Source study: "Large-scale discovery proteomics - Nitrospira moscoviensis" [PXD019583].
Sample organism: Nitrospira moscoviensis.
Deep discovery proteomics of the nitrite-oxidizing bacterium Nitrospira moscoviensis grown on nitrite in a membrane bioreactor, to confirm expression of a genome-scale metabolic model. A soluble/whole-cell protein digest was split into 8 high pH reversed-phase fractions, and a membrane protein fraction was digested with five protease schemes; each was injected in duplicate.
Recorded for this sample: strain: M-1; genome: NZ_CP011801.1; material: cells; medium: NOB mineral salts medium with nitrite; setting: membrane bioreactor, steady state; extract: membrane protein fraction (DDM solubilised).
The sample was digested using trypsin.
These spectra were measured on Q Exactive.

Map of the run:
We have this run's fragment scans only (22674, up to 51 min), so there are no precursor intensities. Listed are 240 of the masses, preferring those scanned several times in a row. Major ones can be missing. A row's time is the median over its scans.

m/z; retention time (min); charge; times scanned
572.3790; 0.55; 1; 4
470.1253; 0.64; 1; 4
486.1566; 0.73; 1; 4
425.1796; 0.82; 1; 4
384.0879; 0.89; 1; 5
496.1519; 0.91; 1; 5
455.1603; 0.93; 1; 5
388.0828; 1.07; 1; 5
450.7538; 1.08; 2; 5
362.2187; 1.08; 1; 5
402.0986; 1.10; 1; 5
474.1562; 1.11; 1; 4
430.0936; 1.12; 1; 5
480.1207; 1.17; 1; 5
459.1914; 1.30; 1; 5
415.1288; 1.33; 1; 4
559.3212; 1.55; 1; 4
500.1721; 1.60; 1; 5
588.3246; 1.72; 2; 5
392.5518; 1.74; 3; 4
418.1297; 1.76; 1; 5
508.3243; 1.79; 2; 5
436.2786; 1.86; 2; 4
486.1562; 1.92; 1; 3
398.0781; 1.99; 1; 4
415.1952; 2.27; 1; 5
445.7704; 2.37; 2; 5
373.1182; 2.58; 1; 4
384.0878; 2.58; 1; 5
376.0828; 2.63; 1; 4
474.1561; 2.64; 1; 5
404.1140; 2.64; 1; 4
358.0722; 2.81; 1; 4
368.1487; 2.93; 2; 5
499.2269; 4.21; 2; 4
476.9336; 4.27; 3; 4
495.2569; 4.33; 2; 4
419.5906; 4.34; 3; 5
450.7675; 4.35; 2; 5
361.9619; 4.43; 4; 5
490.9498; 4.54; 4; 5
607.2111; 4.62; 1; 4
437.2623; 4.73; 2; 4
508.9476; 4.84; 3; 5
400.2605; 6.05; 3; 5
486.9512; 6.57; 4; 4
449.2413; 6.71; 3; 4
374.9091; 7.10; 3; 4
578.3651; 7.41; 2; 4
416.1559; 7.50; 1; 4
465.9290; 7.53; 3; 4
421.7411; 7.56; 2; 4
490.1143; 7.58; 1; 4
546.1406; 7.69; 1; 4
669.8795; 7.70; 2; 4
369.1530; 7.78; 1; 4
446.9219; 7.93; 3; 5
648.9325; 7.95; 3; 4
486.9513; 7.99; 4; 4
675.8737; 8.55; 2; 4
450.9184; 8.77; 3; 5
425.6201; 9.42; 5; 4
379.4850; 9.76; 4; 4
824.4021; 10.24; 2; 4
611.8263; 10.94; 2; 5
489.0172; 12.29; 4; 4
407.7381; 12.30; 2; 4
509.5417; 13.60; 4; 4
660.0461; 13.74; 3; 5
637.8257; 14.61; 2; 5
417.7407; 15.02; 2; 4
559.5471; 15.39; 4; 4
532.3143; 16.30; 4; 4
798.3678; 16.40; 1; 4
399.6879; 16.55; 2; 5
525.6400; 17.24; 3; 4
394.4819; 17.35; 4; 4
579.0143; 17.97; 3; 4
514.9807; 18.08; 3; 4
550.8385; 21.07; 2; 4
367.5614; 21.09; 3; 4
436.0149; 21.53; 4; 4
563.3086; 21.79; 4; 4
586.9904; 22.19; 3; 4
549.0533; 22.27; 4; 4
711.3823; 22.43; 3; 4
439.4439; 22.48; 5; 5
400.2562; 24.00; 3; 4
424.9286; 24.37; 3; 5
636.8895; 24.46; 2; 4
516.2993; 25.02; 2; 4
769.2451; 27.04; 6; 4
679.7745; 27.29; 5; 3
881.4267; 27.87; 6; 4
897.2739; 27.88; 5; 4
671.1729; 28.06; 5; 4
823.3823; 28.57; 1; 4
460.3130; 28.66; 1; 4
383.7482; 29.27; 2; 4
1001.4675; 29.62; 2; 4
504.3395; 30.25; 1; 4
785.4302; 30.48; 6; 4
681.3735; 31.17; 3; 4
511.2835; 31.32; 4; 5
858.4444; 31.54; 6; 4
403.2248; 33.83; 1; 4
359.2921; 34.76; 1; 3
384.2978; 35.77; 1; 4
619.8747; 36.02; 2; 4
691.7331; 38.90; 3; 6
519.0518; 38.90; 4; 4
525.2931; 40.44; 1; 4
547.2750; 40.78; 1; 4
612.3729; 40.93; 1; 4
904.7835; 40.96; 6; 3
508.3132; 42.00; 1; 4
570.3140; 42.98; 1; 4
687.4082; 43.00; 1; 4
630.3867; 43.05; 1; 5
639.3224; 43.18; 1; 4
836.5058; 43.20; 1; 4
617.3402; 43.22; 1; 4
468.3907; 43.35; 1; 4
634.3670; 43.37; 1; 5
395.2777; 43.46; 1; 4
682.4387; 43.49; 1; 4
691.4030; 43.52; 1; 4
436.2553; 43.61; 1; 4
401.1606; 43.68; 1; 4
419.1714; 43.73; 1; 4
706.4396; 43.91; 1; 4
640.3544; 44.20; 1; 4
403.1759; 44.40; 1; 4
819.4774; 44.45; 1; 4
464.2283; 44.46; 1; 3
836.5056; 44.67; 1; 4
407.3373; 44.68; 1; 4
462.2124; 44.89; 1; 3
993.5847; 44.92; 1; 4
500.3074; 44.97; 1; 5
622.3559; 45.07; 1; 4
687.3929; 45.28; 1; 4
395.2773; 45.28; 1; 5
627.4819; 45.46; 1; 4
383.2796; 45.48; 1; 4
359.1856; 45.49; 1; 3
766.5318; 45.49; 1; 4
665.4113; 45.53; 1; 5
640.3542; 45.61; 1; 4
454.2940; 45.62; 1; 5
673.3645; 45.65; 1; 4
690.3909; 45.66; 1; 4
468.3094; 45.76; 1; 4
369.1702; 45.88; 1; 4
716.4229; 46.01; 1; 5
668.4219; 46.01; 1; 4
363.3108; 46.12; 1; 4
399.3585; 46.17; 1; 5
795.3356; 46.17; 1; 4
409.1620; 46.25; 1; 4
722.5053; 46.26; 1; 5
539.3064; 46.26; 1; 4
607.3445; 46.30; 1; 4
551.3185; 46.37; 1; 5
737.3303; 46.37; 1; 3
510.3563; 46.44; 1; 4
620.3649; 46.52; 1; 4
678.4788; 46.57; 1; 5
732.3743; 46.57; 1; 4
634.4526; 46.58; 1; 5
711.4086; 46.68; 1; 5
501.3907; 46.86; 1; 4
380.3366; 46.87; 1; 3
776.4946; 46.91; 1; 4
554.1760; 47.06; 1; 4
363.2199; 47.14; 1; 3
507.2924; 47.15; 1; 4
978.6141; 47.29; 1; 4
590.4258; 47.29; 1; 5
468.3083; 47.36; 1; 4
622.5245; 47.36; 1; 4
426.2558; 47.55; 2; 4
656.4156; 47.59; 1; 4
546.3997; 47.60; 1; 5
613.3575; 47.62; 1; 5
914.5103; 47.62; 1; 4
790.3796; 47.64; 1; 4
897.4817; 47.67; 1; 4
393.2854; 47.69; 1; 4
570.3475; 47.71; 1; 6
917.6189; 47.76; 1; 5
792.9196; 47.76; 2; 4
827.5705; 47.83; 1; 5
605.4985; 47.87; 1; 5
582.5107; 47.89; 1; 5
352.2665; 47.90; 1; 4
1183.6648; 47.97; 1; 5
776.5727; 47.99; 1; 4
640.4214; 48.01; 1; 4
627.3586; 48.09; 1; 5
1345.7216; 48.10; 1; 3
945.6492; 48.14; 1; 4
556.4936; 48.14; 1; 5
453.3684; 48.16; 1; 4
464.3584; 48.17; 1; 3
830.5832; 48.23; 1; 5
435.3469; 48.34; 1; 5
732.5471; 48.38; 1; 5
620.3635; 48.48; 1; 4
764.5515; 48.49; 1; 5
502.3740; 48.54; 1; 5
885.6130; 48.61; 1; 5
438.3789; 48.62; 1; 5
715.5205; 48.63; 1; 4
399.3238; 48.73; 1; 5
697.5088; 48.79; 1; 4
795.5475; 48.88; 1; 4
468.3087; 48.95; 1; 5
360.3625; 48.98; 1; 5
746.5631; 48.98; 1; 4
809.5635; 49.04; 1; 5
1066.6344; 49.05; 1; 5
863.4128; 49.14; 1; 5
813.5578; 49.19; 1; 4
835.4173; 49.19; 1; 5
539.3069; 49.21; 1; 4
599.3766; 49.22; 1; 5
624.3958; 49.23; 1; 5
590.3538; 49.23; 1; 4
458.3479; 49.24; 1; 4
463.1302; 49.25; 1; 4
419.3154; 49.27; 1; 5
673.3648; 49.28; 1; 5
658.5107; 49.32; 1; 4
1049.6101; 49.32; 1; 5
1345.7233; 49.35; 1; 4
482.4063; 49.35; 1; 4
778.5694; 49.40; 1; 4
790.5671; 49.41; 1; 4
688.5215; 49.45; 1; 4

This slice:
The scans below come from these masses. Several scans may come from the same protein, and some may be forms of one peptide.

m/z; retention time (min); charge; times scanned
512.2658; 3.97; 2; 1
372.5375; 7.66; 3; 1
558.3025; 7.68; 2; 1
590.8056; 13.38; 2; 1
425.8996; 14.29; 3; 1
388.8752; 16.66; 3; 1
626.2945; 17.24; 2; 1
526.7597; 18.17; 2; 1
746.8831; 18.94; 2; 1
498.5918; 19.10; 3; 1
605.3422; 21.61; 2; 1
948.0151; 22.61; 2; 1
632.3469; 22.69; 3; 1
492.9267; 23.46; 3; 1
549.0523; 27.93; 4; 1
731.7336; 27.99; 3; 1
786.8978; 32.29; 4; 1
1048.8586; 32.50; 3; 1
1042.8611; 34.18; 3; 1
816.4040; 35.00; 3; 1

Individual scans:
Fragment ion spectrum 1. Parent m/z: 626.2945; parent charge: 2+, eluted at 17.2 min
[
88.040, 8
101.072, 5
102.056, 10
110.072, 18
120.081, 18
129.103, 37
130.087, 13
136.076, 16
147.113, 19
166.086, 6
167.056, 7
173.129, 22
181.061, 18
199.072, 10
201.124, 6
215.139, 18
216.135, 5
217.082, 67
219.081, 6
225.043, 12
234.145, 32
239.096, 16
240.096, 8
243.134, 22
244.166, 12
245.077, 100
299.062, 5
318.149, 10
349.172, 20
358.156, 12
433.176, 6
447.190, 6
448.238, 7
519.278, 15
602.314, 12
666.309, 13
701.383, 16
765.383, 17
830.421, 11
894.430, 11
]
Top candidate: DELEVM[+15.9949]AVDSK, 99%
Source protein: ATP-citrate lyase, beta subunit (aclB, A0A0K2G827)
Interpreted peaks:
[
88.040, 8 a1
101.072, 5 unknown
102.056, 10 imm E
110.072, 18 unknown
120.081, 18 unknown
129.103, 37 y1-18
130.087, 13 y1-17
136.076, 16 unknown
147.113, 19 y1
166.086, 6 unknown
167.056, 7 unknown
173.129, 22 unknown
181.061, 18 unknown
199.072, 10 unknown
201.124, 6 unknown
215.139, 18 int EL-28
216.135, 5 y2-18
217.082, 67 a2
219.081, 6 int M[+15.9949]A
225.043, 12 unknown
234.145, 32 y2
239.096, 16 unknown
240.096, 8 unknown
243.134, 22 int EL
244.166, 12 unknown
245.077, 100 b2
299.062, 5 unknown
318.149, 10 int VM[+15.9949]A
349.172, 20 y3
358.156, 12 unknown
433.176, 6 int M[+15.9949]AVD
447.190, 6 int EVM[+15.9949]A
448.238, 7 y4
519.278, 15 y5
602.314, 12 y6-64
666.309, 13 y6
701.383, 16 y7-64
765.383, 17 y7
830.421, 11 y8-64
894.430, 11 y8
]

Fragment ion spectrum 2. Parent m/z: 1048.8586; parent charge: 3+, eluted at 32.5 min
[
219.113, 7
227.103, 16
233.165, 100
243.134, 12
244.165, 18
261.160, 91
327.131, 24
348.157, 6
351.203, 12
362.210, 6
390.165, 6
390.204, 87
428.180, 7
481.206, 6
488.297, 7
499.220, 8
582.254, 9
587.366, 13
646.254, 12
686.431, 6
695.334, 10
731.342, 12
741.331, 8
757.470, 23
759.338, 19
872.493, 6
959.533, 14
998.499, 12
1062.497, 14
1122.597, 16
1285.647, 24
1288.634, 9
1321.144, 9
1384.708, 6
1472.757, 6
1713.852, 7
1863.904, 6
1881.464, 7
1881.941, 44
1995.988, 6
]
Top candidate: FIEIPGGDTAM[+15.9949]LPAGGGASVYYSDAVVARGGK at M+2, 90%
Source protein: ATP-citrate lyase, beta subunit (aclB, A0A0K2G827)
Interpreted peaks:
[
219.113, 7 unknown
227.103, 16 unknown
233.165, 100 a2
243.134, 12 int IE
244.165, 18 unknown
261.160, 91 b2
327.131, 24 int PGGD
348.157, 6 unknown
351.203, 12 unknown
362.210, 6 a3
390.165, 6 unknown
390.204, 87 b3
428.180, 7 int PGGDT
481.206, 6 unknown
488.297, 7 y5
499.220, 8 unknown
582.254, 9 unknown
587.366, 13 y6
646.254, 12 unknown
686.431, 6 y7
695.334, 10 unknown
731.342, 12 unknown
741.331, 8 unknown
757.470, 23 y8
759.338, 19 unknown
872.493, 6 y9
959.533, 14 y10
998.499, 12 unknown
1062.497, 14 unknown
1122.597, 16 y11
1285.647, 24 y12
1288.634, 9 unknown
1321.144, 9 unknown
1384.708, 6 y13
1472.757, 6 unknown
1713.852, 7 y18
1863.904, 6 y20-18
1881.464, 7 unknown
1881.941, 44 y20
1995.988, 6 unknown
]

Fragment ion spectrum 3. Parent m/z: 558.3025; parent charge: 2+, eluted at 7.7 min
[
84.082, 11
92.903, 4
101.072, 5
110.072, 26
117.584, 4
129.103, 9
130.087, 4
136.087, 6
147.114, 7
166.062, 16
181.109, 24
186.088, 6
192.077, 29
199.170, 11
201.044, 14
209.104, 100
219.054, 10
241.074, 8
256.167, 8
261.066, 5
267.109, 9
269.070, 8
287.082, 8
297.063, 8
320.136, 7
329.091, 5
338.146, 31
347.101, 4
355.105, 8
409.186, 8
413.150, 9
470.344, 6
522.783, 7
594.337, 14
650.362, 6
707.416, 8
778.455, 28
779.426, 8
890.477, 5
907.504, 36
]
Top candidate: AHEALGSRFK, 99%
Source protein: ATP-citrate lyase, beta subunit (aclB, A0A0K2G827)
Interpreted peaks:
[
84.082, 11 imm K-17
92.903, 4 unknown
101.072, 5 unknown
110.072, 26 imm H
117.584, 4 unknown
129.103, 9 y1-18
130.087, 4 y1-17
136.087, 6 unknown
147.114, 7 y1
166.062, 16 unknown
181.109, 24 a2
186.088, 6 unknown
192.077, 29 unknown
199.170, 11 unknown
201.044, 14 unknown
209.104, 100 b2
219.054, 10 unknown
241.074, 8 unknown
256.167, 8 unknown
261.066, 5 unknown
267.109, 9 int HE
269.070, 8 unknown
287.082, 8 unknown
297.063, 8 unknown
320.136, 7 b3-18
329.091, 5 unknown
338.146, 31 b3
347.101, 4 unknown
355.105, 8 unknown
409.186, 8 b4
413.150, 9 unknown
470.344, 6 unknown
522.783, 7 y9^2
594.337, 14 y5
650.362, 6 unknown
707.416, 8 y6
778.455, 28 y7
779.426, 8 unknown
890.477, 5 y8-17
907.504, 36 y8
]

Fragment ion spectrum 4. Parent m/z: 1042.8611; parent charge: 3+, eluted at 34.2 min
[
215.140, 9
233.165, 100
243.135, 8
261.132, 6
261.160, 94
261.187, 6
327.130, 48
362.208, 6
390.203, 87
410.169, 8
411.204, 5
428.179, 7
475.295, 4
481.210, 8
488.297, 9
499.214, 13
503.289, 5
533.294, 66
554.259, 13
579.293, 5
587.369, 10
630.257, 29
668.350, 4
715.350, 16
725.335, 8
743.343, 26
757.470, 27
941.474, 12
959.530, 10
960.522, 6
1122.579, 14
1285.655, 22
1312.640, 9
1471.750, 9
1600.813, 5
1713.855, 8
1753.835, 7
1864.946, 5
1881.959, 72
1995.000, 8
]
Top candidate: FIEIPGGDTAMLPAGGGASVYYSDAVVARGGK, 90%
Source protein: ATP-citrate lyase, beta subunit (aclB, A0A0K2G827)
Interpreted peaks:
[
215.140, 9 int IE-28
233.165, 100 a2
243.135, 8 int IE
261.132, 6 unknown
261.160, 94 b2
261.187, 6 unknown
327.130, 48 int PGGD
362.208, 6 a3
390.203, 87 b3
410.169, 8 unknown
411.204, 5 unknown
428.179, 7 int PGGDT
475.295, 4 a4
481.210, 8 unknown
488.297, 9 y5
499.214, 13 int PGGDTA
503.289, 5 b4
533.294, 66 unknown
554.259, 13 unknown
579.293, 5 unknown
587.369, 10 y6
630.257, 29 unknown
668.350, 4 unknown
715.350, 16 unknown
725.335, 8 unknown
743.343, 26 unknown
757.470, 27 y8
941.474, 12 y20^2
959.530, 10 y10
960.522, 6 unknown
1122.579, 14 y11
1285.655, 22 y12
1312.640, 9 y28^2
1471.750, 9 y14
1600.813, 5 unknown
1713.855, 8 y18
1753.835, 7 unknown
1864.946, 5 y20-17
1881.959, 72 y20
1995.000, 8 y21
]

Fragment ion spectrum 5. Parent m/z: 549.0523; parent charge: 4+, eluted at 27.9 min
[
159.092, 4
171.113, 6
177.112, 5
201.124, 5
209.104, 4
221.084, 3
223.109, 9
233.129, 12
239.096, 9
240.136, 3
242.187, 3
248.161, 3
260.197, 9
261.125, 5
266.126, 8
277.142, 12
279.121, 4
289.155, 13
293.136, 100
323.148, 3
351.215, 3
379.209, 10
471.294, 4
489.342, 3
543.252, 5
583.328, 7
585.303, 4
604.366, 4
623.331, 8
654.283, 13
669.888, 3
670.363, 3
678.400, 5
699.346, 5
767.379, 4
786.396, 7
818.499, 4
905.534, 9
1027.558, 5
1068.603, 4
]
Top candidate: AHGIPFYVAAPYSTIDLKTK at M+1, 99%
Source protein: Methylthioribose-1-phosphate isomerase (mtnA, A0A0K2GCA0)
Interpreted peaks:
[
159.092, 4 unknown
171.113, 6 unknown
177.112, 5 unknown
201.124, 5 unknown
209.104, 4 b2
221.084, 3 unknown
223.109, 9 unknown
233.129, 12 unknown
239.096, 9 unknown
240.136, 3 int AAP
242.187, 3 unknown
248.161, 3 y2
260.197, 9 unknown
261.125, 5 unknown
266.126, 8 b3
277.142, 12 unknown
279.121, 4 unknown
289.155, 13 unknown
293.136, 100 unknown
323.148, 3 unknown
351.215, 3 a4
379.209, 10 b4
471.294, 4 unknown
489.342, 3 y4
543.252, 5 unknown
583.328, 7 y10^2
585.303, 4 unknown
604.366, 4 y5
623.331, 8 b6
654.283, 13 unknown
669.888, 3 unknown
670.363, 3 unknown
678.400, 5 unknown
699.346, 5 unknown
767.379, 4 unknown
786.396, 7 b7
818.499, 4 y7
905.534, 9 y8
1027.558, 5 unknown
1068.603, 4 y9
]

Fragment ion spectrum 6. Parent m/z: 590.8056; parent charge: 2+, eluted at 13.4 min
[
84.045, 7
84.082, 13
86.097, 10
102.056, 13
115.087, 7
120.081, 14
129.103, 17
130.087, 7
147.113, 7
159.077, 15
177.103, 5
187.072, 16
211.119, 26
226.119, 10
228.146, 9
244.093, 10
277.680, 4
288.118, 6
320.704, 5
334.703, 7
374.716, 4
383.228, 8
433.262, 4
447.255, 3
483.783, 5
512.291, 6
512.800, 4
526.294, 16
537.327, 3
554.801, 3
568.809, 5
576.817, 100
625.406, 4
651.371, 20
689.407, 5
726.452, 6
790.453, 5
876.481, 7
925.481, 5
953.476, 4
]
Top candidate: DAGFTGPLM[+15.9949]KK, 99%
Source protein: ATP-citrate lyase, beta subunit (aclB, A0A0K2G827)
Interpreted peaks:
[
84.045, 7 unknown
84.082, 13 imm K-17
86.097, 10 imm L/I
102.056, 13 unknown
115.087, 7 unknown
120.081, 14 imm F
129.103, 17 y1-18
130.087, 7 y1-17
147.113, 7 y1
159.077, 15 a2
177.103, 5 unknown
187.072, 16 b2
211.119, 26 unknown
226.119, 10 unknown
228.146, 9 unknown
244.093, 10 b3
277.680, 4 unknown
288.118, 6 unknown
320.704, 5 unknown
334.703, 7 unknown
374.716, 4 unknown
383.228, 8 unknown
433.262, 4 unknown
447.255, 3 unknown
483.783, 5 unknown
512.291, 6 unknown
512.800, 4 unknown
526.294, 16 unknown
537.327, 3 unknown
554.801, 3 unknown
568.809, 5 unknown
576.817, 100 unknown
625.406, 4 y6-64
651.371, 20 unknown
689.407, 5 y6
726.452, 6 y7-64
790.453, 5 y7
876.481, 7 unknown
925.481, 5 unknown
953.476, 4 unknown
]

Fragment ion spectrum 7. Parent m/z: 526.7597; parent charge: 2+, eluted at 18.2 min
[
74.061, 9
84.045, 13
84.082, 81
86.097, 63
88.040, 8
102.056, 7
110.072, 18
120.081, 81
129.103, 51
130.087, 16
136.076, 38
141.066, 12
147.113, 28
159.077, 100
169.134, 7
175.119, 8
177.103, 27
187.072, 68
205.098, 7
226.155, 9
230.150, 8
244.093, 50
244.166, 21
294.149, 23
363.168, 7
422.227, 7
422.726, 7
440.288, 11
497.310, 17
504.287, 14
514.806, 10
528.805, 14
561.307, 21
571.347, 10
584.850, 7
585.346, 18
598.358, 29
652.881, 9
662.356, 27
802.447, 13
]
Compared with scan 6, the neutral mass is about 128.09 Da lighter. Shared peaks include scan 6's b2, b3 and y1. Moved by the same mass: that scan's y6 to 561.307 (y5 here), y7 to 662.356 (y6 here).
Top candidate: DAGFTGPLM[+15.9949]K, 99%
Source protein: ATP-citrate lyase, beta subunit (aclB, A0A0K2G827)
Interpreted peaks:
[
74.061, 9 imm T
84.045, 13 unknown
84.082, 81 imm K-17
86.097, 63 imm L/I
88.040, 8 a1
102.056, 7 unknown
110.072, 18 unknown
120.081, 81 imm F
129.103, 51 y1-18
130.087, 16 y1-17
136.076, 38 unknown
141.066, 12 unknown
147.113, 28 y1
159.077, 100 a2
169.134, 7 unknown
175.119, 8 unknown
177.103, 27 int GF-28
187.072, 68 b2
205.098, 7 int GF
226.155, 9 unknown
230.150, 8 y2-64
244.093, 50 b3
244.166, 21 unknown
294.149, 23 y2
363.168, 7 int GFTG
422.227, 7 unknown
422.726, 7 unknown
440.288, 11 y4-64
497.310, 17 y5-64
504.287, 14 y4
514.806, 10 unknown
528.805, 14 unknown
561.307, 21 y5
571.347, 10 unknown
584.850, 7 unknown
585.346, 18 unknown
598.358, 29 y6-64
652.881, 9 unknown
662.356, 27 y6
802.447, 13 y8-64
]

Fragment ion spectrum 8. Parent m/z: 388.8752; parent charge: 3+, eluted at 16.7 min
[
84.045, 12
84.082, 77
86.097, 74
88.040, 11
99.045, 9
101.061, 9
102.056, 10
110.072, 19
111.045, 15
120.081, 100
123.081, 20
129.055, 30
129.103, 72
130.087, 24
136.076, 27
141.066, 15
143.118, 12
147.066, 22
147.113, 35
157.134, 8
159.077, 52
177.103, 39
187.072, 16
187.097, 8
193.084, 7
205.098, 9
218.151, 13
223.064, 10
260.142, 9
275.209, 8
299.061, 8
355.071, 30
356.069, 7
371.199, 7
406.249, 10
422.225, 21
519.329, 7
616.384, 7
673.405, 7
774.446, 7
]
Against scan 6, this peptide measures about 15.99 Da lighter. The peaks in common include that scan's b2 and y1. Shifted by that mass: scan 6's y6 to 673.405, y7 to 774.446.
Top candidate: DAGFTGPLMKK, 99%
Source protein: ATP-citrate lyase, beta subunit (aclB, A0A0K2G827)
Interpreted peaks:
[
84.045, 12 unknown
84.082, 77 imm K-17
86.097, 74 imm L/I
88.040, 11 a1
99.045, 9 unknown
101.061, 9 unknown
102.056, 10 unknown
110.072, 19 unknown
111.045, 15 unknown
120.081, 100 imm F
123.081, 20 unknown
129.055, 30 unknown
129.103, 72 y1-18
130.087, 24 y1-17
136.076, 27 unknown
141.066, 15 unknown
143.118, 12 unknown
147.066, 22 unknown
147.113, 35 y1
157.134, 8 unknown
159.077, 52 a2
177.103, 39 int GF-28
187.072, 16 b2
187.097, 8 unknown
193.084, 7 unknown
205.098, 9 int GF
218.151, 13 unknown
223.064, 10 unknown
260.142, 9 int MK
275.209, 8 y2
299.061, 8 unknown
355.071, 30 unknown
356.069, 7 unknown
371.199, 7 unknown
406.249, 10 y3
422.225, 21 unknown
519.329, 7 y4
616.384, 7 y5
673.405, 7 y6
774.446, 7 y7
]

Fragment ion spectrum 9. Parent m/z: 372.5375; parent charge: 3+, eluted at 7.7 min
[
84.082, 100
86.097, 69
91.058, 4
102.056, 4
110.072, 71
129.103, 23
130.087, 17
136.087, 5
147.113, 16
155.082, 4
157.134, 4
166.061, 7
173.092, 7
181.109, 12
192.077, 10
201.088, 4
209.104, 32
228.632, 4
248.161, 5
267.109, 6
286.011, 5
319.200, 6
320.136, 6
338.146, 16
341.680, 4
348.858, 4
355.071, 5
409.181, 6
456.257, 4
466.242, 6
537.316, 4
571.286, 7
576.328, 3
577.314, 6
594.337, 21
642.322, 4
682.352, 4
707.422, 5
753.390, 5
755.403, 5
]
The same neutral mass as scan 3, in a different charge state and at about the same time. Shared peaks include that scan's b2, b3, b4, y1, y5 and y6.
Top candidate: AHEALGSRFK, 99%
Source protein: ATP-citrate lyase, beta subunit (aclB, A0A0K2G827)
Interpreted peaks:
[
84.082, 100 imm K-17
86.097, 69 imm L/I
91.058, 4 unknown
102.056, 4 imm E
110.072, 71 imm H
129.103, 23 y1-18
130.087, 17 y1-17
136.087, 5 unknown
147.113, 16 y1
155.082, 4 unknown
157.134, 4 unknown
166.061, 7 unknown
173.092, 7 int EA-28
181.109, 12 a2
192.077, 10 unknown
201.088, 4 int EA
209.104, 32 b2
228.632, 4 unknown
248.161, 5 unknown
267.109, 6 int HE
286.011, 5 unknown
319.200, 6 unknown
320.136, 6 b3-18
338.146, 16 b3
341.680, 4 unknown
348.858, 4 y9^3
355.071, 5 unknown
409.181, 6 b4
456.257, 4 unknown
466.242, 6 unknown
537.316, 4 y4
571.286, 7 unknown
576.328, 3 y5-18
577.314, 6 y5-17
594.337, 21 y5
642.322, 4 unknown
682.352, 4 unknown
707.422, 5 y6
753.390, 5 unknown
755.403, 5 unknown
]

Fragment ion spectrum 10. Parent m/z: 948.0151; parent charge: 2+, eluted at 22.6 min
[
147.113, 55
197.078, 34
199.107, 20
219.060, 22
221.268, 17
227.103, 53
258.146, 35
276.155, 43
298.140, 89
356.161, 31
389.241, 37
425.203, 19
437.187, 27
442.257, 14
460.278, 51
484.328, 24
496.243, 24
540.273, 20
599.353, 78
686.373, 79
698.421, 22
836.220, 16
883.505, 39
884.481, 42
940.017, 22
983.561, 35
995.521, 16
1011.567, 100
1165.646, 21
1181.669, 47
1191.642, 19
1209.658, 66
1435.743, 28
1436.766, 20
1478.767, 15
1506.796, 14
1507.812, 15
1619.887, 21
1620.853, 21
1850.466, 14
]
Top candidate: RLTLDVGQQPTPEALEK, 99%
Source protein: ATP-citrate lyase, beta subunit (aclB, A0A0K2G827)
Interpreted peaks:
[
147.113, 55 y1
197.078, 34 unknown
199.107, 20 int PT
219.060, 22 unknown
221.268, 17 unknown
227.103, 53 int PE
258.146, 35 y2-18
276.155, 43 y2
298.140, 89 int PEA
356.161, 31 unknown
389.241, 37 y3
425.203, 19 int PTPE
437.187, 27 unknown
442.257, 14 b8^2
460.278, 51 y4
484.328, 24 b4
496.243, 24 int PTPEA
540.273, 20 unknown
599.353, 78 b5
686.373, 79 y6
698.421, 22 b6
836.220, 16 unknown
883.505, 39 b8
884.481, 42 y8
940.017, 22 unknown
983.561, 35 a9
995.521, 16 y9-17
1011.567, 100 b9
1165.646, 21 unknown
1181.669, 47 a11
1191.642, 19 b11-18
1209.658, 66 b11
1435.743, 28 b13
1436.766, 20 unknown
1478.767, 15 unknown
1506.796, 14 b14
1507.812, 15 b14+i
1619.887, 21 b15
1620.853, 21 unknown
1850.466, 14 unknown
]

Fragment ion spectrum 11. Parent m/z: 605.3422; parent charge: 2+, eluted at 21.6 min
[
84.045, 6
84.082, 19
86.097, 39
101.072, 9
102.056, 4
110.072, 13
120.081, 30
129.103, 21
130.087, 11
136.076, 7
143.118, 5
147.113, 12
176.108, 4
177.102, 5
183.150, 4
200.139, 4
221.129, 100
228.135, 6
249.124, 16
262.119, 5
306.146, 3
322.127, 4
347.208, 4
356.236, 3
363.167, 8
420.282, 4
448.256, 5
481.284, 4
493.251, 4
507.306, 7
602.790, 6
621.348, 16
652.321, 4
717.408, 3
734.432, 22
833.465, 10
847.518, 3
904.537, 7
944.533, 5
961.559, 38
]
Top candidate: TFGGIINGFRK, 99%
Source protein: ATP-citrate lyase, beta subunit (aclB, A0A0K2G827)
Interpreted peaks:
[
84.045, 6 unknown
84.082, 19 imm K-17
86.097, 39 imm L/I
101.072, 9 unknown
102.056, 4 unknown
110.072, 13 unknown
120.081, 30 imm F
129.103, 21 y1-18
130.087, 11 y1-17
136.076, 7 unknown
143.118, 5 unknown
147.113, 12 y1
176.108, 4 unknown
177.102, 5 unknown
183.150, 4 unknown
200.139, 4 int IN-28
221.129, 100 a2
228.135, 6 int IN
249.124, 16 b2
262.119, 5 int FGG
306.146, 3 b3
322.127, 4 unknown
347.208, 4 unknown
356.236, 3 unknown
363.167, 8 b4
420.282, 4 unknown
448.256, 5 unknown
481.284, 4 y9^2
493.251, 4 unknown
507.306, 7 y4
602.790, 6 unknown
621.348, 16 y5
652.321, 4 unknown
717.408, 3 y6-17
734.432, 22 y6
833.465, 10 unknown
847.518, 3 y7
904.537, 7 y8
944.533, 5 y9-17
961.559, 38 y9
]

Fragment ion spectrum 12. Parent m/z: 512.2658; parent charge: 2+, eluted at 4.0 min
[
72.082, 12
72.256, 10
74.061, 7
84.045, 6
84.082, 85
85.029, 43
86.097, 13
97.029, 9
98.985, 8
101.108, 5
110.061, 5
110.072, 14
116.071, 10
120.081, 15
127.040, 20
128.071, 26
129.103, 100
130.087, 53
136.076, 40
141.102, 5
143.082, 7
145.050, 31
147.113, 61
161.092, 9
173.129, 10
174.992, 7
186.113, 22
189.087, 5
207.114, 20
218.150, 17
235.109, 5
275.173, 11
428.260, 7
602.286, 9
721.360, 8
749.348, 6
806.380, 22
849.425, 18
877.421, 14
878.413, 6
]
Top candidate: STGREAFGAK, 99%
Source protein: Anhydro-N-acetylmuramic acid kinase (anmK, A0A0K2G7A3)
Interpreted peaks:
[
72.082, 12 unknown
72.256, 10 unknown
74.061, 7 imm T
84.045, 6 imm E-18
84.082, 85 imm K-17
85.029, 43 unknown
86.097, 13 unknown
97.029, 9 unknown
98.985, 8 unknown
101.108, 5 imm K
110.061, 5 unknown
110.072, 14 unknown
116.071, 10 unknown
120.081, 15 imm F
127.040, 20 unknown
128.071, 26 unknown
129.103, 100 y1-18
130.087, 53 y1-17
136.076, 40 unknown
141.102, 5 unknown
143.082, 7 unknown
145.050, 31 unknown
147.113, 61 y1
161.092, 9 a2
173.129, 10 unknown
174.992, 7 unknown
186.113, 22 unknown
189.087, 5 b2
207.114, 20 unknown
218.150, 17 y2
235.109, 5 unknown
275.173, 11 y3
428.260, 7 unknown
602.286, 9 b6
721.360, 8 unknown
749.348, 6 unknown
806.380, 22 b8
849.425, 18 a9
877.421, 14 b9
878.413, 6 unknown
]

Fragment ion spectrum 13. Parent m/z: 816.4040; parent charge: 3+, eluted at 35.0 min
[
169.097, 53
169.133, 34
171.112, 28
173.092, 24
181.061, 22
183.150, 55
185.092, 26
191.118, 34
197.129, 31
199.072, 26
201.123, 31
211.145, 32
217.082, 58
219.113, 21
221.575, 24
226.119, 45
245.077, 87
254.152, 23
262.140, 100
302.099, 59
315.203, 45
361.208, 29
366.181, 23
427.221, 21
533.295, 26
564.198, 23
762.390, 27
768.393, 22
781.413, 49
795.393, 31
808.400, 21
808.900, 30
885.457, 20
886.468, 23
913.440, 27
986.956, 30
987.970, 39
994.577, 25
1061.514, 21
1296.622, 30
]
Top candidate: DEGFDIHVFDRNTPLTDIVDK at M+1, 90%
Source protein: ATP-citrate lyase, beta subunit (aclB, A0A0K2G827)
Interpreted peaks:
[
169.097, 53 unknown
169.133, 34 unknown
171.112, 28 unknown
173.092, 24 unknown
181.061, 22 unknown
183.150, 55 unknown
185.092, 26 unknown
191.118, 34 unknown
197.129, 31 unknown
199.072, 26 unknown
201.123, 31 unknown
211.145, 32 unknown
217.082, 58 a2
219.113, 21 unknown
221.575, 24 unknown
226.119, 45 unknown
245.077, 87 b2
254.152, 23 unknown
262.140, 100 y2
302.099, 59 b3
315.203, 45 unknown
361.208, 29 y3
366.181, 23 int DIH
427.221, 21 int PLTD
533.295, 26 unknown
564.198, 23 b5
762.390, 27 unknown
768.393, 22 unknown
781.413, 49 unknown
795.393, 31 unknown
808.400, 21 unknown
808.900, 30 unknown
885.457, 20 y15^2
886.468, 23 unknown
913.440, 27 unknown
986.956, 30 b17^2
987.970, 39 unknown
994.577, 25 unknown
1061.514, 21 unknown
1296.622, 30 unknown
]

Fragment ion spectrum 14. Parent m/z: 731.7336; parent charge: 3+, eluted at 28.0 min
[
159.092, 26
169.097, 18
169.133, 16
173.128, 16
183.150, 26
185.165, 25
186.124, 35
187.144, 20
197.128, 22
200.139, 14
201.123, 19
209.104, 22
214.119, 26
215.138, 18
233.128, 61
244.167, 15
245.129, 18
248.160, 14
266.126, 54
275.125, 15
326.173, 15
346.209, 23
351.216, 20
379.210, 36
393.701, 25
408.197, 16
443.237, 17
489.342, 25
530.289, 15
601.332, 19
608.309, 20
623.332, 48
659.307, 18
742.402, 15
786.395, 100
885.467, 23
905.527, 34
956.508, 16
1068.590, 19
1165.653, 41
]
Top candidate: AHGIPFYVAAPYSTIDLKTK at M+1, 99%
Source protein: Methylthioribose-1-phosphate isomerase (mtnA, A0A0K2GCA0)
Interpreted peaks:
[
159.092, 26 unknown
169.097, 18 int AP
169.133, 16 unknown
173.128, 16 unknown
183.150, 26 unknown
185.165, 25 unknown
186.124, 35 unknown
187.144, 20 int TI-28
197.128, 22 int TI-18
200.139, 14 unknown
201.123, 19 unknown
209.104, 22 b2
214.119, 26 unknown
215.138, 18 int TI
233.128, 61 unknown
244.167, 15 unknown
245.129, 18 int PF
248.160, 14 y2
266.126, 54 b3
275.125, 15 unknown
326.173, 15 unknown
346.209, 23 unknown
351.216, 20 a4
379.210, 36 b4
393.701, 25 b7^2
408.197, 16 unknown
443.237, 17 b8^2
489.342, 25 y4
530.289, 15 unknown
601.332, 19 unknown
608.309, 20 unknown
623.332, 48 b6
659.307, 18 unknown
742.402, 15 unknown
786.395, 100 b7
885.467, 23 b8
905.527, 34 y8
956.508, 16 b9
1068.590, 19 y9
1165.653, 41 y10
]

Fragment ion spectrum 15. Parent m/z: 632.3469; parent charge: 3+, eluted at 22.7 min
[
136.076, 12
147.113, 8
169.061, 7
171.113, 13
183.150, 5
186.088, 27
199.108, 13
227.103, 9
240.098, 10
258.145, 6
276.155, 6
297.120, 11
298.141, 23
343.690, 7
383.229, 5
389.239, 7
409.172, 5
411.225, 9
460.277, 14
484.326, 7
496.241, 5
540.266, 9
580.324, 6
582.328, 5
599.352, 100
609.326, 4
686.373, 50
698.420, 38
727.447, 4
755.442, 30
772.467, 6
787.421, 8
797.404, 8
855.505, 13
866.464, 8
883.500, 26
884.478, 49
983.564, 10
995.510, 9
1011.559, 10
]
The same neutral mass as scan 10, in a different charge state and at about the same time. The peaks in common include scan 10's b8, b9, y1, y2, y3, y4, y6 and y8.
Top candidate: RLTLDVGQQPTPEALEK, 99%
Source protein: ATP-citrate lyase, beta subunit (aclB, A0A0K2G827)
Interpreted peaks:
[
136.076, 12 unknown
147.113, 8 y1
169.061, 7 unknown
171.113, 13 int PT-28
183.150, 5 unknown
186.088, 27 int GQ
199.108, 13 int PT
227.103, 9 int PE
240.098, 10 unknown
258.145, 6 y2-18
276.155, 6 y2
297.120, 11 unknown
298.141, 23 int PEA
343.690, 7 y6^2
383.229, 5 unknown
389.239, 7 y3
409.172, 5 unknown
411.225, 9 int PEAL
460.277, 14 y4
484.326, 7 b4
496.241, 5 int PTPEA
540.266, 9 int PEALE
580.324, 6 unknown
582.328, 5 b5-17
599.352, 100 b5
609.326, 4 int PTPEAL
686.373, 50 y6
698.420, 38 b6
727.447, 4 a7
755.442, 30 b7
772.467, 6 unknown
787.421, 8 y7
797.404, 8 unknown
855.505, 13 a8
866.464, 8 unknown
883.500, 26 b8
884.478, 49 y8
983.564, 10 a9
995.510, 9 y9-17
1011.559, 10 b9
]

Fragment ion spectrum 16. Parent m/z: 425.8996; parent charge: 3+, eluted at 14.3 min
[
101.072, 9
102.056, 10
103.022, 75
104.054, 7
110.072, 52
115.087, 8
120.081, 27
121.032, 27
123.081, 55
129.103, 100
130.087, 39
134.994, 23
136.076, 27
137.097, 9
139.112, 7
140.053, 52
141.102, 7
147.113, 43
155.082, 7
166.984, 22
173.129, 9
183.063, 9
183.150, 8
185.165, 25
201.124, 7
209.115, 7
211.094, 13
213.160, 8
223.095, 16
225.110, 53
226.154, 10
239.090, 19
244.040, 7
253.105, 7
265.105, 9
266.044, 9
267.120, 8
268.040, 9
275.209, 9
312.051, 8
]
Top candidate: VLEGPGM[+15.9949]GLMKK, 65%; else VLEGPGMGLM[+15.9949]KK, 20%
Positional isomers that this scan does not fully resolve.
Source protein: ATP-citrate lyase, beta subunit (aclB, A0A0K2G827)
Interpreted peaks for the leading candidate:
[
101.072, 9 unknown
102.056, 10 imm E
103.022, 75 unknown
104.054, 7 imm M
110.072, 52 unknown
115.087, 8 unknown
120.081, 27 unknown
121.032, 27 unknown
123.081, 55 unknown
129.103, 100 y1-18
130.087, 39 y1-17
134.994, 23 unknown
136.076, 27 unknown
137.097, 9 unknown
139.112, 7 unknown
140.053, 52 unknown
141.102, 7 unknown
147.113, 43 y1
155.082, 7 unknown
166.984, 22 unknown
173.129, 9 unknown
183.063, 9 unknown
183.150, 8 unknown
185.165, 25 a2
201.124, 7 unknown
209.115, 7 unknown
211.094, 13 unknown
213.160, 8 b2
223.095, 16 unknown
225.110, 53 unknown
226.154, 10 unknown
239.090, 19 unknown
244.040, 7 unknown
253.105, 7 unknown
265.105, 9 unknown
266.044, 9 unknown
267.120, 8 unknown
268.040, 9 unknown
275.209, 9 y2
312.051, 8 unknown
]

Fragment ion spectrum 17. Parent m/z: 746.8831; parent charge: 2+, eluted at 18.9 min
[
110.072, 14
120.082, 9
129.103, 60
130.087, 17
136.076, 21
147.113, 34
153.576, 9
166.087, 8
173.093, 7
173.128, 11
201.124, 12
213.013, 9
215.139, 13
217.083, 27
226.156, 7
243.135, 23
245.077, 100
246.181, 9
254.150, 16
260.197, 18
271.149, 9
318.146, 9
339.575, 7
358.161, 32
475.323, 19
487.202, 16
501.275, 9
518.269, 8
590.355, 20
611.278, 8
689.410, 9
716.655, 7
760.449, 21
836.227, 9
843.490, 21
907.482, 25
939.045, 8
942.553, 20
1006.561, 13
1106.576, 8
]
Against scan 1, the neutral mass is about 241.18 Da heavier. Shared peaks include that scan's b2 and y1. Moved by the same mass: scan 1's y2 to 475.323 (y4 here), y3 to 590.355 (y5 here), y4 to 689.410 (y6 here), y5 to 760.449 (y7 here), y6 to 907.482 (y8 here).
Top candidate: DELEVM[+15.9949]AVDSKIK, 99%
Source protein: ATP-citrate lyase, beta subunit (aclB, A0A0K2G827)
Interpreted peaks:
[
110.072, 14 unknown
120.082, 9 unknown
129.103, 60 y1-18
130.087, 17 y1-17
136.076, 21 unknown
147.113, 34 y1
153.576, 9 unknown
166.087, 8 unknown
173.093, 7 unknown
173.128, 11 unknown
201.124, 12 unknown
213.013, 9 unknown
215.139, 13 int EL-28
217.083, 27 a2
226.156, 7 unknown
243.135, 23 int EL
245.077, 100 b2
246.181, 9 unknown
254.150, 16 unknown
260.197, 18 y2
271.149, 9 unknown
318.146, 9 int VM[+15.9949]A
339.575, 7 unknown
358.161, 32 b3
475.323, 19 y4
487.202, 16 b4
501.275, 9 unknown
518.269, 8 unknown
590.355, 20 y5
611.278, 8 unknown
689.410, 9 y6
716.655, 7 unknown
760.449, 21 y7
836.227, 9 unknown
843.490, 21 y8-64
907.482, 25 y8
939.045, 8 unknown
942.553, 20 unknown
1006.561, 13 y9
1106.576, 8 unknown
]

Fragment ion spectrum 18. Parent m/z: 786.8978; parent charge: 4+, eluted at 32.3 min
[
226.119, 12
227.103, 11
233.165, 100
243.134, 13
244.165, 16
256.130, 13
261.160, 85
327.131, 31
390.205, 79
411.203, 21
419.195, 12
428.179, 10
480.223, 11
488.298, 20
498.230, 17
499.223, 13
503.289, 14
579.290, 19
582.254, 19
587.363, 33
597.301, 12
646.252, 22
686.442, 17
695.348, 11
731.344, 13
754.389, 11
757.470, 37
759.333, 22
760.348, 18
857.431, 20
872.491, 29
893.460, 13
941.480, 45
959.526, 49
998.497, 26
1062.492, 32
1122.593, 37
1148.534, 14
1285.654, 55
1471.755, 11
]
Top candidate: FIEIPGGDTAM[+15.9949]LPAGGGASVYYSDAVVARGGK at M+2, 90%
Source protein: ATP-citrate lyase, beta subunit (aclB, A0A0K2G827)
Interpreted peaks:
[
226.119, 12 int PAG
227.103, 11 unknown
233.165, 100 a2
243.134, 13 int IE
244.165, 16 unknown
256.130, 13 unknown
261.160, 85 b2
327.131, 31 int PGGD
390.205, 79 b3
411.203, 21 int PAGGGA
419.195, 12 unknown
428.179, 10 int PGGDT
480.223, 11 unknown
488.298, 20 y5
498.230, 17 unknown
499.223, 13 unknown
503.289, 14 b4
579.290, 19 unknown
582.254, 19 unknown
587.363, 33 y6
597.301, 12 unknown
646.252, 22 unknown
686.442, 17 y7
695.348, 11 unknown
731.344, 13 unknown
754.389, 11 unknown
757.470, 37 y8
759.333, 22 unknown
760.348, 18 unknown
857.431, 20 y18^2
872.491, 29 y9
893.460, 13 unknown
941.480, 45 y20^2
959.526, 49 y10
998.497, 26 unknown
1062.492, 32 unknown
1122.593, 37 y11
1148.534, 14 b11
1285.654, 55 y12
1471.755, 11 y14
]

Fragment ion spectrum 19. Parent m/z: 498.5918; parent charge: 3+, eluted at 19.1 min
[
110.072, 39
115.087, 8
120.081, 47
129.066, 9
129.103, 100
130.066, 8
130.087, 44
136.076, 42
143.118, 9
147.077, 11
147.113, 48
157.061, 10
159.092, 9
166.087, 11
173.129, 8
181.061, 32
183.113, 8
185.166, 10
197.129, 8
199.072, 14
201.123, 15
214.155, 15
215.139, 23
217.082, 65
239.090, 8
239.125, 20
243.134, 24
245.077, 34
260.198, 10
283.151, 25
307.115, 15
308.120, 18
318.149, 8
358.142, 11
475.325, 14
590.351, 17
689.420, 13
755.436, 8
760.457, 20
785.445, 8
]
Top candidate: DELEVM[+15.9949]AVDSKIK at M+1, 99%
Source protein: ATP-citrate lyase, beta subunit (aclB, A0A0K2G827)
Interpreted peaks:
[
110.072, 39 unknown
115.087, 8 unknown
120.081, 47 unknown
129.066, 9 unknown
129.103, 100 y1-18
130.066, 8 unknown
130.087, 44 y1-17
136.076, 42 unknown
143.118, 9 unknown
147.077, 11 unknown
147.113, 48 y1
157.061, 10 unknown
159.092, 9 unknown
166.087, 11 unknown
173.129, 8 unknown
181.061, 32 unknown
183.113, 8 unknown
185.166, 10 unknown
197.129, 8 unknown
199.072, 14 unknown
201.123, 15 unknown
214.155, 15 unknown
215.139, 23 unknown
217.082, 65 a2
239.090, 8 unknown
239.125, 20 unknown
243.134, 24 unknown
245.077, 34 b2
260.198, 10 y2
283.151, 25 unknown
307.115, 15 unknown
308.120, 18 unknown
318.149, 8 int VM[+15.9949]A
358.142, 11 unknown
475.325, 14 y4
590.351, 17 y5
689.420, 13 y6
755.436, 8 unknown
760.457, 20 y7
785.445, 8 unknown
]

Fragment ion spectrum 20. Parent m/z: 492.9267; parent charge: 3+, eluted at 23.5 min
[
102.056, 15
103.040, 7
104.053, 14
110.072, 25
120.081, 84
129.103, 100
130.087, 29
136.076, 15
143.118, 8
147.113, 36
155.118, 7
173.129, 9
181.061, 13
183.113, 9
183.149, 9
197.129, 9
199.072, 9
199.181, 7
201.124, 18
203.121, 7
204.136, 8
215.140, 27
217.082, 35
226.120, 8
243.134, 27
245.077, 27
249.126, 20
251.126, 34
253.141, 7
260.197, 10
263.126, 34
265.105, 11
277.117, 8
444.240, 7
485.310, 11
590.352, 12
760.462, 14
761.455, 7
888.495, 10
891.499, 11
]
Against scan 17, this peptide measures about 15.99 Da lighter. Recurring here: that scan's b2, y1, y2, y5 and y7. Moved by the same mass: scan 17's y8 to 891.499.
Top candidate: DELEVMAVDSKIK, 99%
Source protein: ATP-citrate lyase, beta subunit (aclB, A0A0K2G827)
Interpreted peaks:
[
102.056, 15 imm E
103.040, 7 unknown
104.053, 14 imm M
110.072, 25 unknown
120.081, 84 unknown
129.103, 100 y1-18
130.087, 29 y1-17
136.076, 15 unknown
143.118, 8 unknown
147.113, 36 y1
155.118, 7 unknown
173.129, 9 unknown
181.061, 13 unknown
183.113, 9 unknown
183.149, 9 unknown
197.129, 9 unknown
199.072, 9 unknown
199.181, 7 unknown
201.124, 18 unknown
203.121, 7 unknown
204.136, 8 unknown
215.140, 27 unknown
217.082, 35 a2
226.120, 8 unknown
243.134, 27 unknown
245.077, 27 b2
249.126, 20 unknown
251.126, 34 unknown
253.141, 7 unknown
260.197, 10 y2
263.126, 34 unknown
265.105, 11 unknown
277.117, 8 unknown
444.240, 7 unknown
485.310, 11 unknown
590.352, 12 y5
760.462, 14 y7
761.455, 7 unknown
888.495, 10 unknown
891.499, 11 y8
]

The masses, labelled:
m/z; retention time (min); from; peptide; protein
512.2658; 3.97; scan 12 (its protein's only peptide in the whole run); STGREAFGAK; anmK (rests on one peptide)
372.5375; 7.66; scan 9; AHEALGSRFK; aclB
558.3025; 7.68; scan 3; AHEALGSRFK; aclB
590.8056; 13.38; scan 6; DAGFTGPLM[+15.9949]KK; aclB
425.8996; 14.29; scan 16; VLEGPGM[+15.9949]GLMKK (site uncertain); aclB
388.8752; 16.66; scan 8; DAGFTGPLMKK; aclB
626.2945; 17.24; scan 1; DELEVM[+15.9949]AVDSK; aclB
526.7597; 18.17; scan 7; DAGFTGPLM[+15.9949]K; aclB
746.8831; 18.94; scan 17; DELEVM[+15.9949]AVDSKIK; aclB
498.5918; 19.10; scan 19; DELEVM[+15.9949]AVDSKIK at M+1; aclB
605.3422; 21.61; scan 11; TFGGIINGFRK; aclB
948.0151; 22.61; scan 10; RLTLDVGQQPTPEALEK; aclB
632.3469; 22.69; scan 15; RLTLDVGQQPTPEALEK; aclB
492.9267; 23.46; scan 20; DELEVMAVDSKIK; aclB
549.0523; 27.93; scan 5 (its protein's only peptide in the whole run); AHGIPFYVAAPYSTIDLKTK at M+1; mtnA (rests on one peptide)
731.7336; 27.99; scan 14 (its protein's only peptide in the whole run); AHGIPFYVAAPYSTIDLKTK at M+1; mtnA (rests on one peptide)
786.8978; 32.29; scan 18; FIEIPGGDTAM[+15.9949]LPAGGGASVYYSDAVVARGGK at M+2; aclB
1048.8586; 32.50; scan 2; FIEIPGGDTAM[+15.9949]LPAGGGASVYYSDAVVARGGK at M+2; aclB
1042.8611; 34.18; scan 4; FIEIPGGDTAMLPAGGGASVYYSDAVVARGGK; aclB
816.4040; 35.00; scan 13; DEGFDIHVFDRNTPLTDIVDK at M+1; aclB

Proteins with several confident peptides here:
- Scans 1, 2, 3, 4, 6, 7, 8, 9, 10, 11, 13, 15, 16, 17, 18, 19 and 20: 10 peptides of ATP-citrate lyase, beta subunit (aclB, A0A0K2G827). These scans cover residues 4-15, 51-60, 137-153, 157-167, 236-248, 253-284, 331-341 and 374-394 of its 398 residues.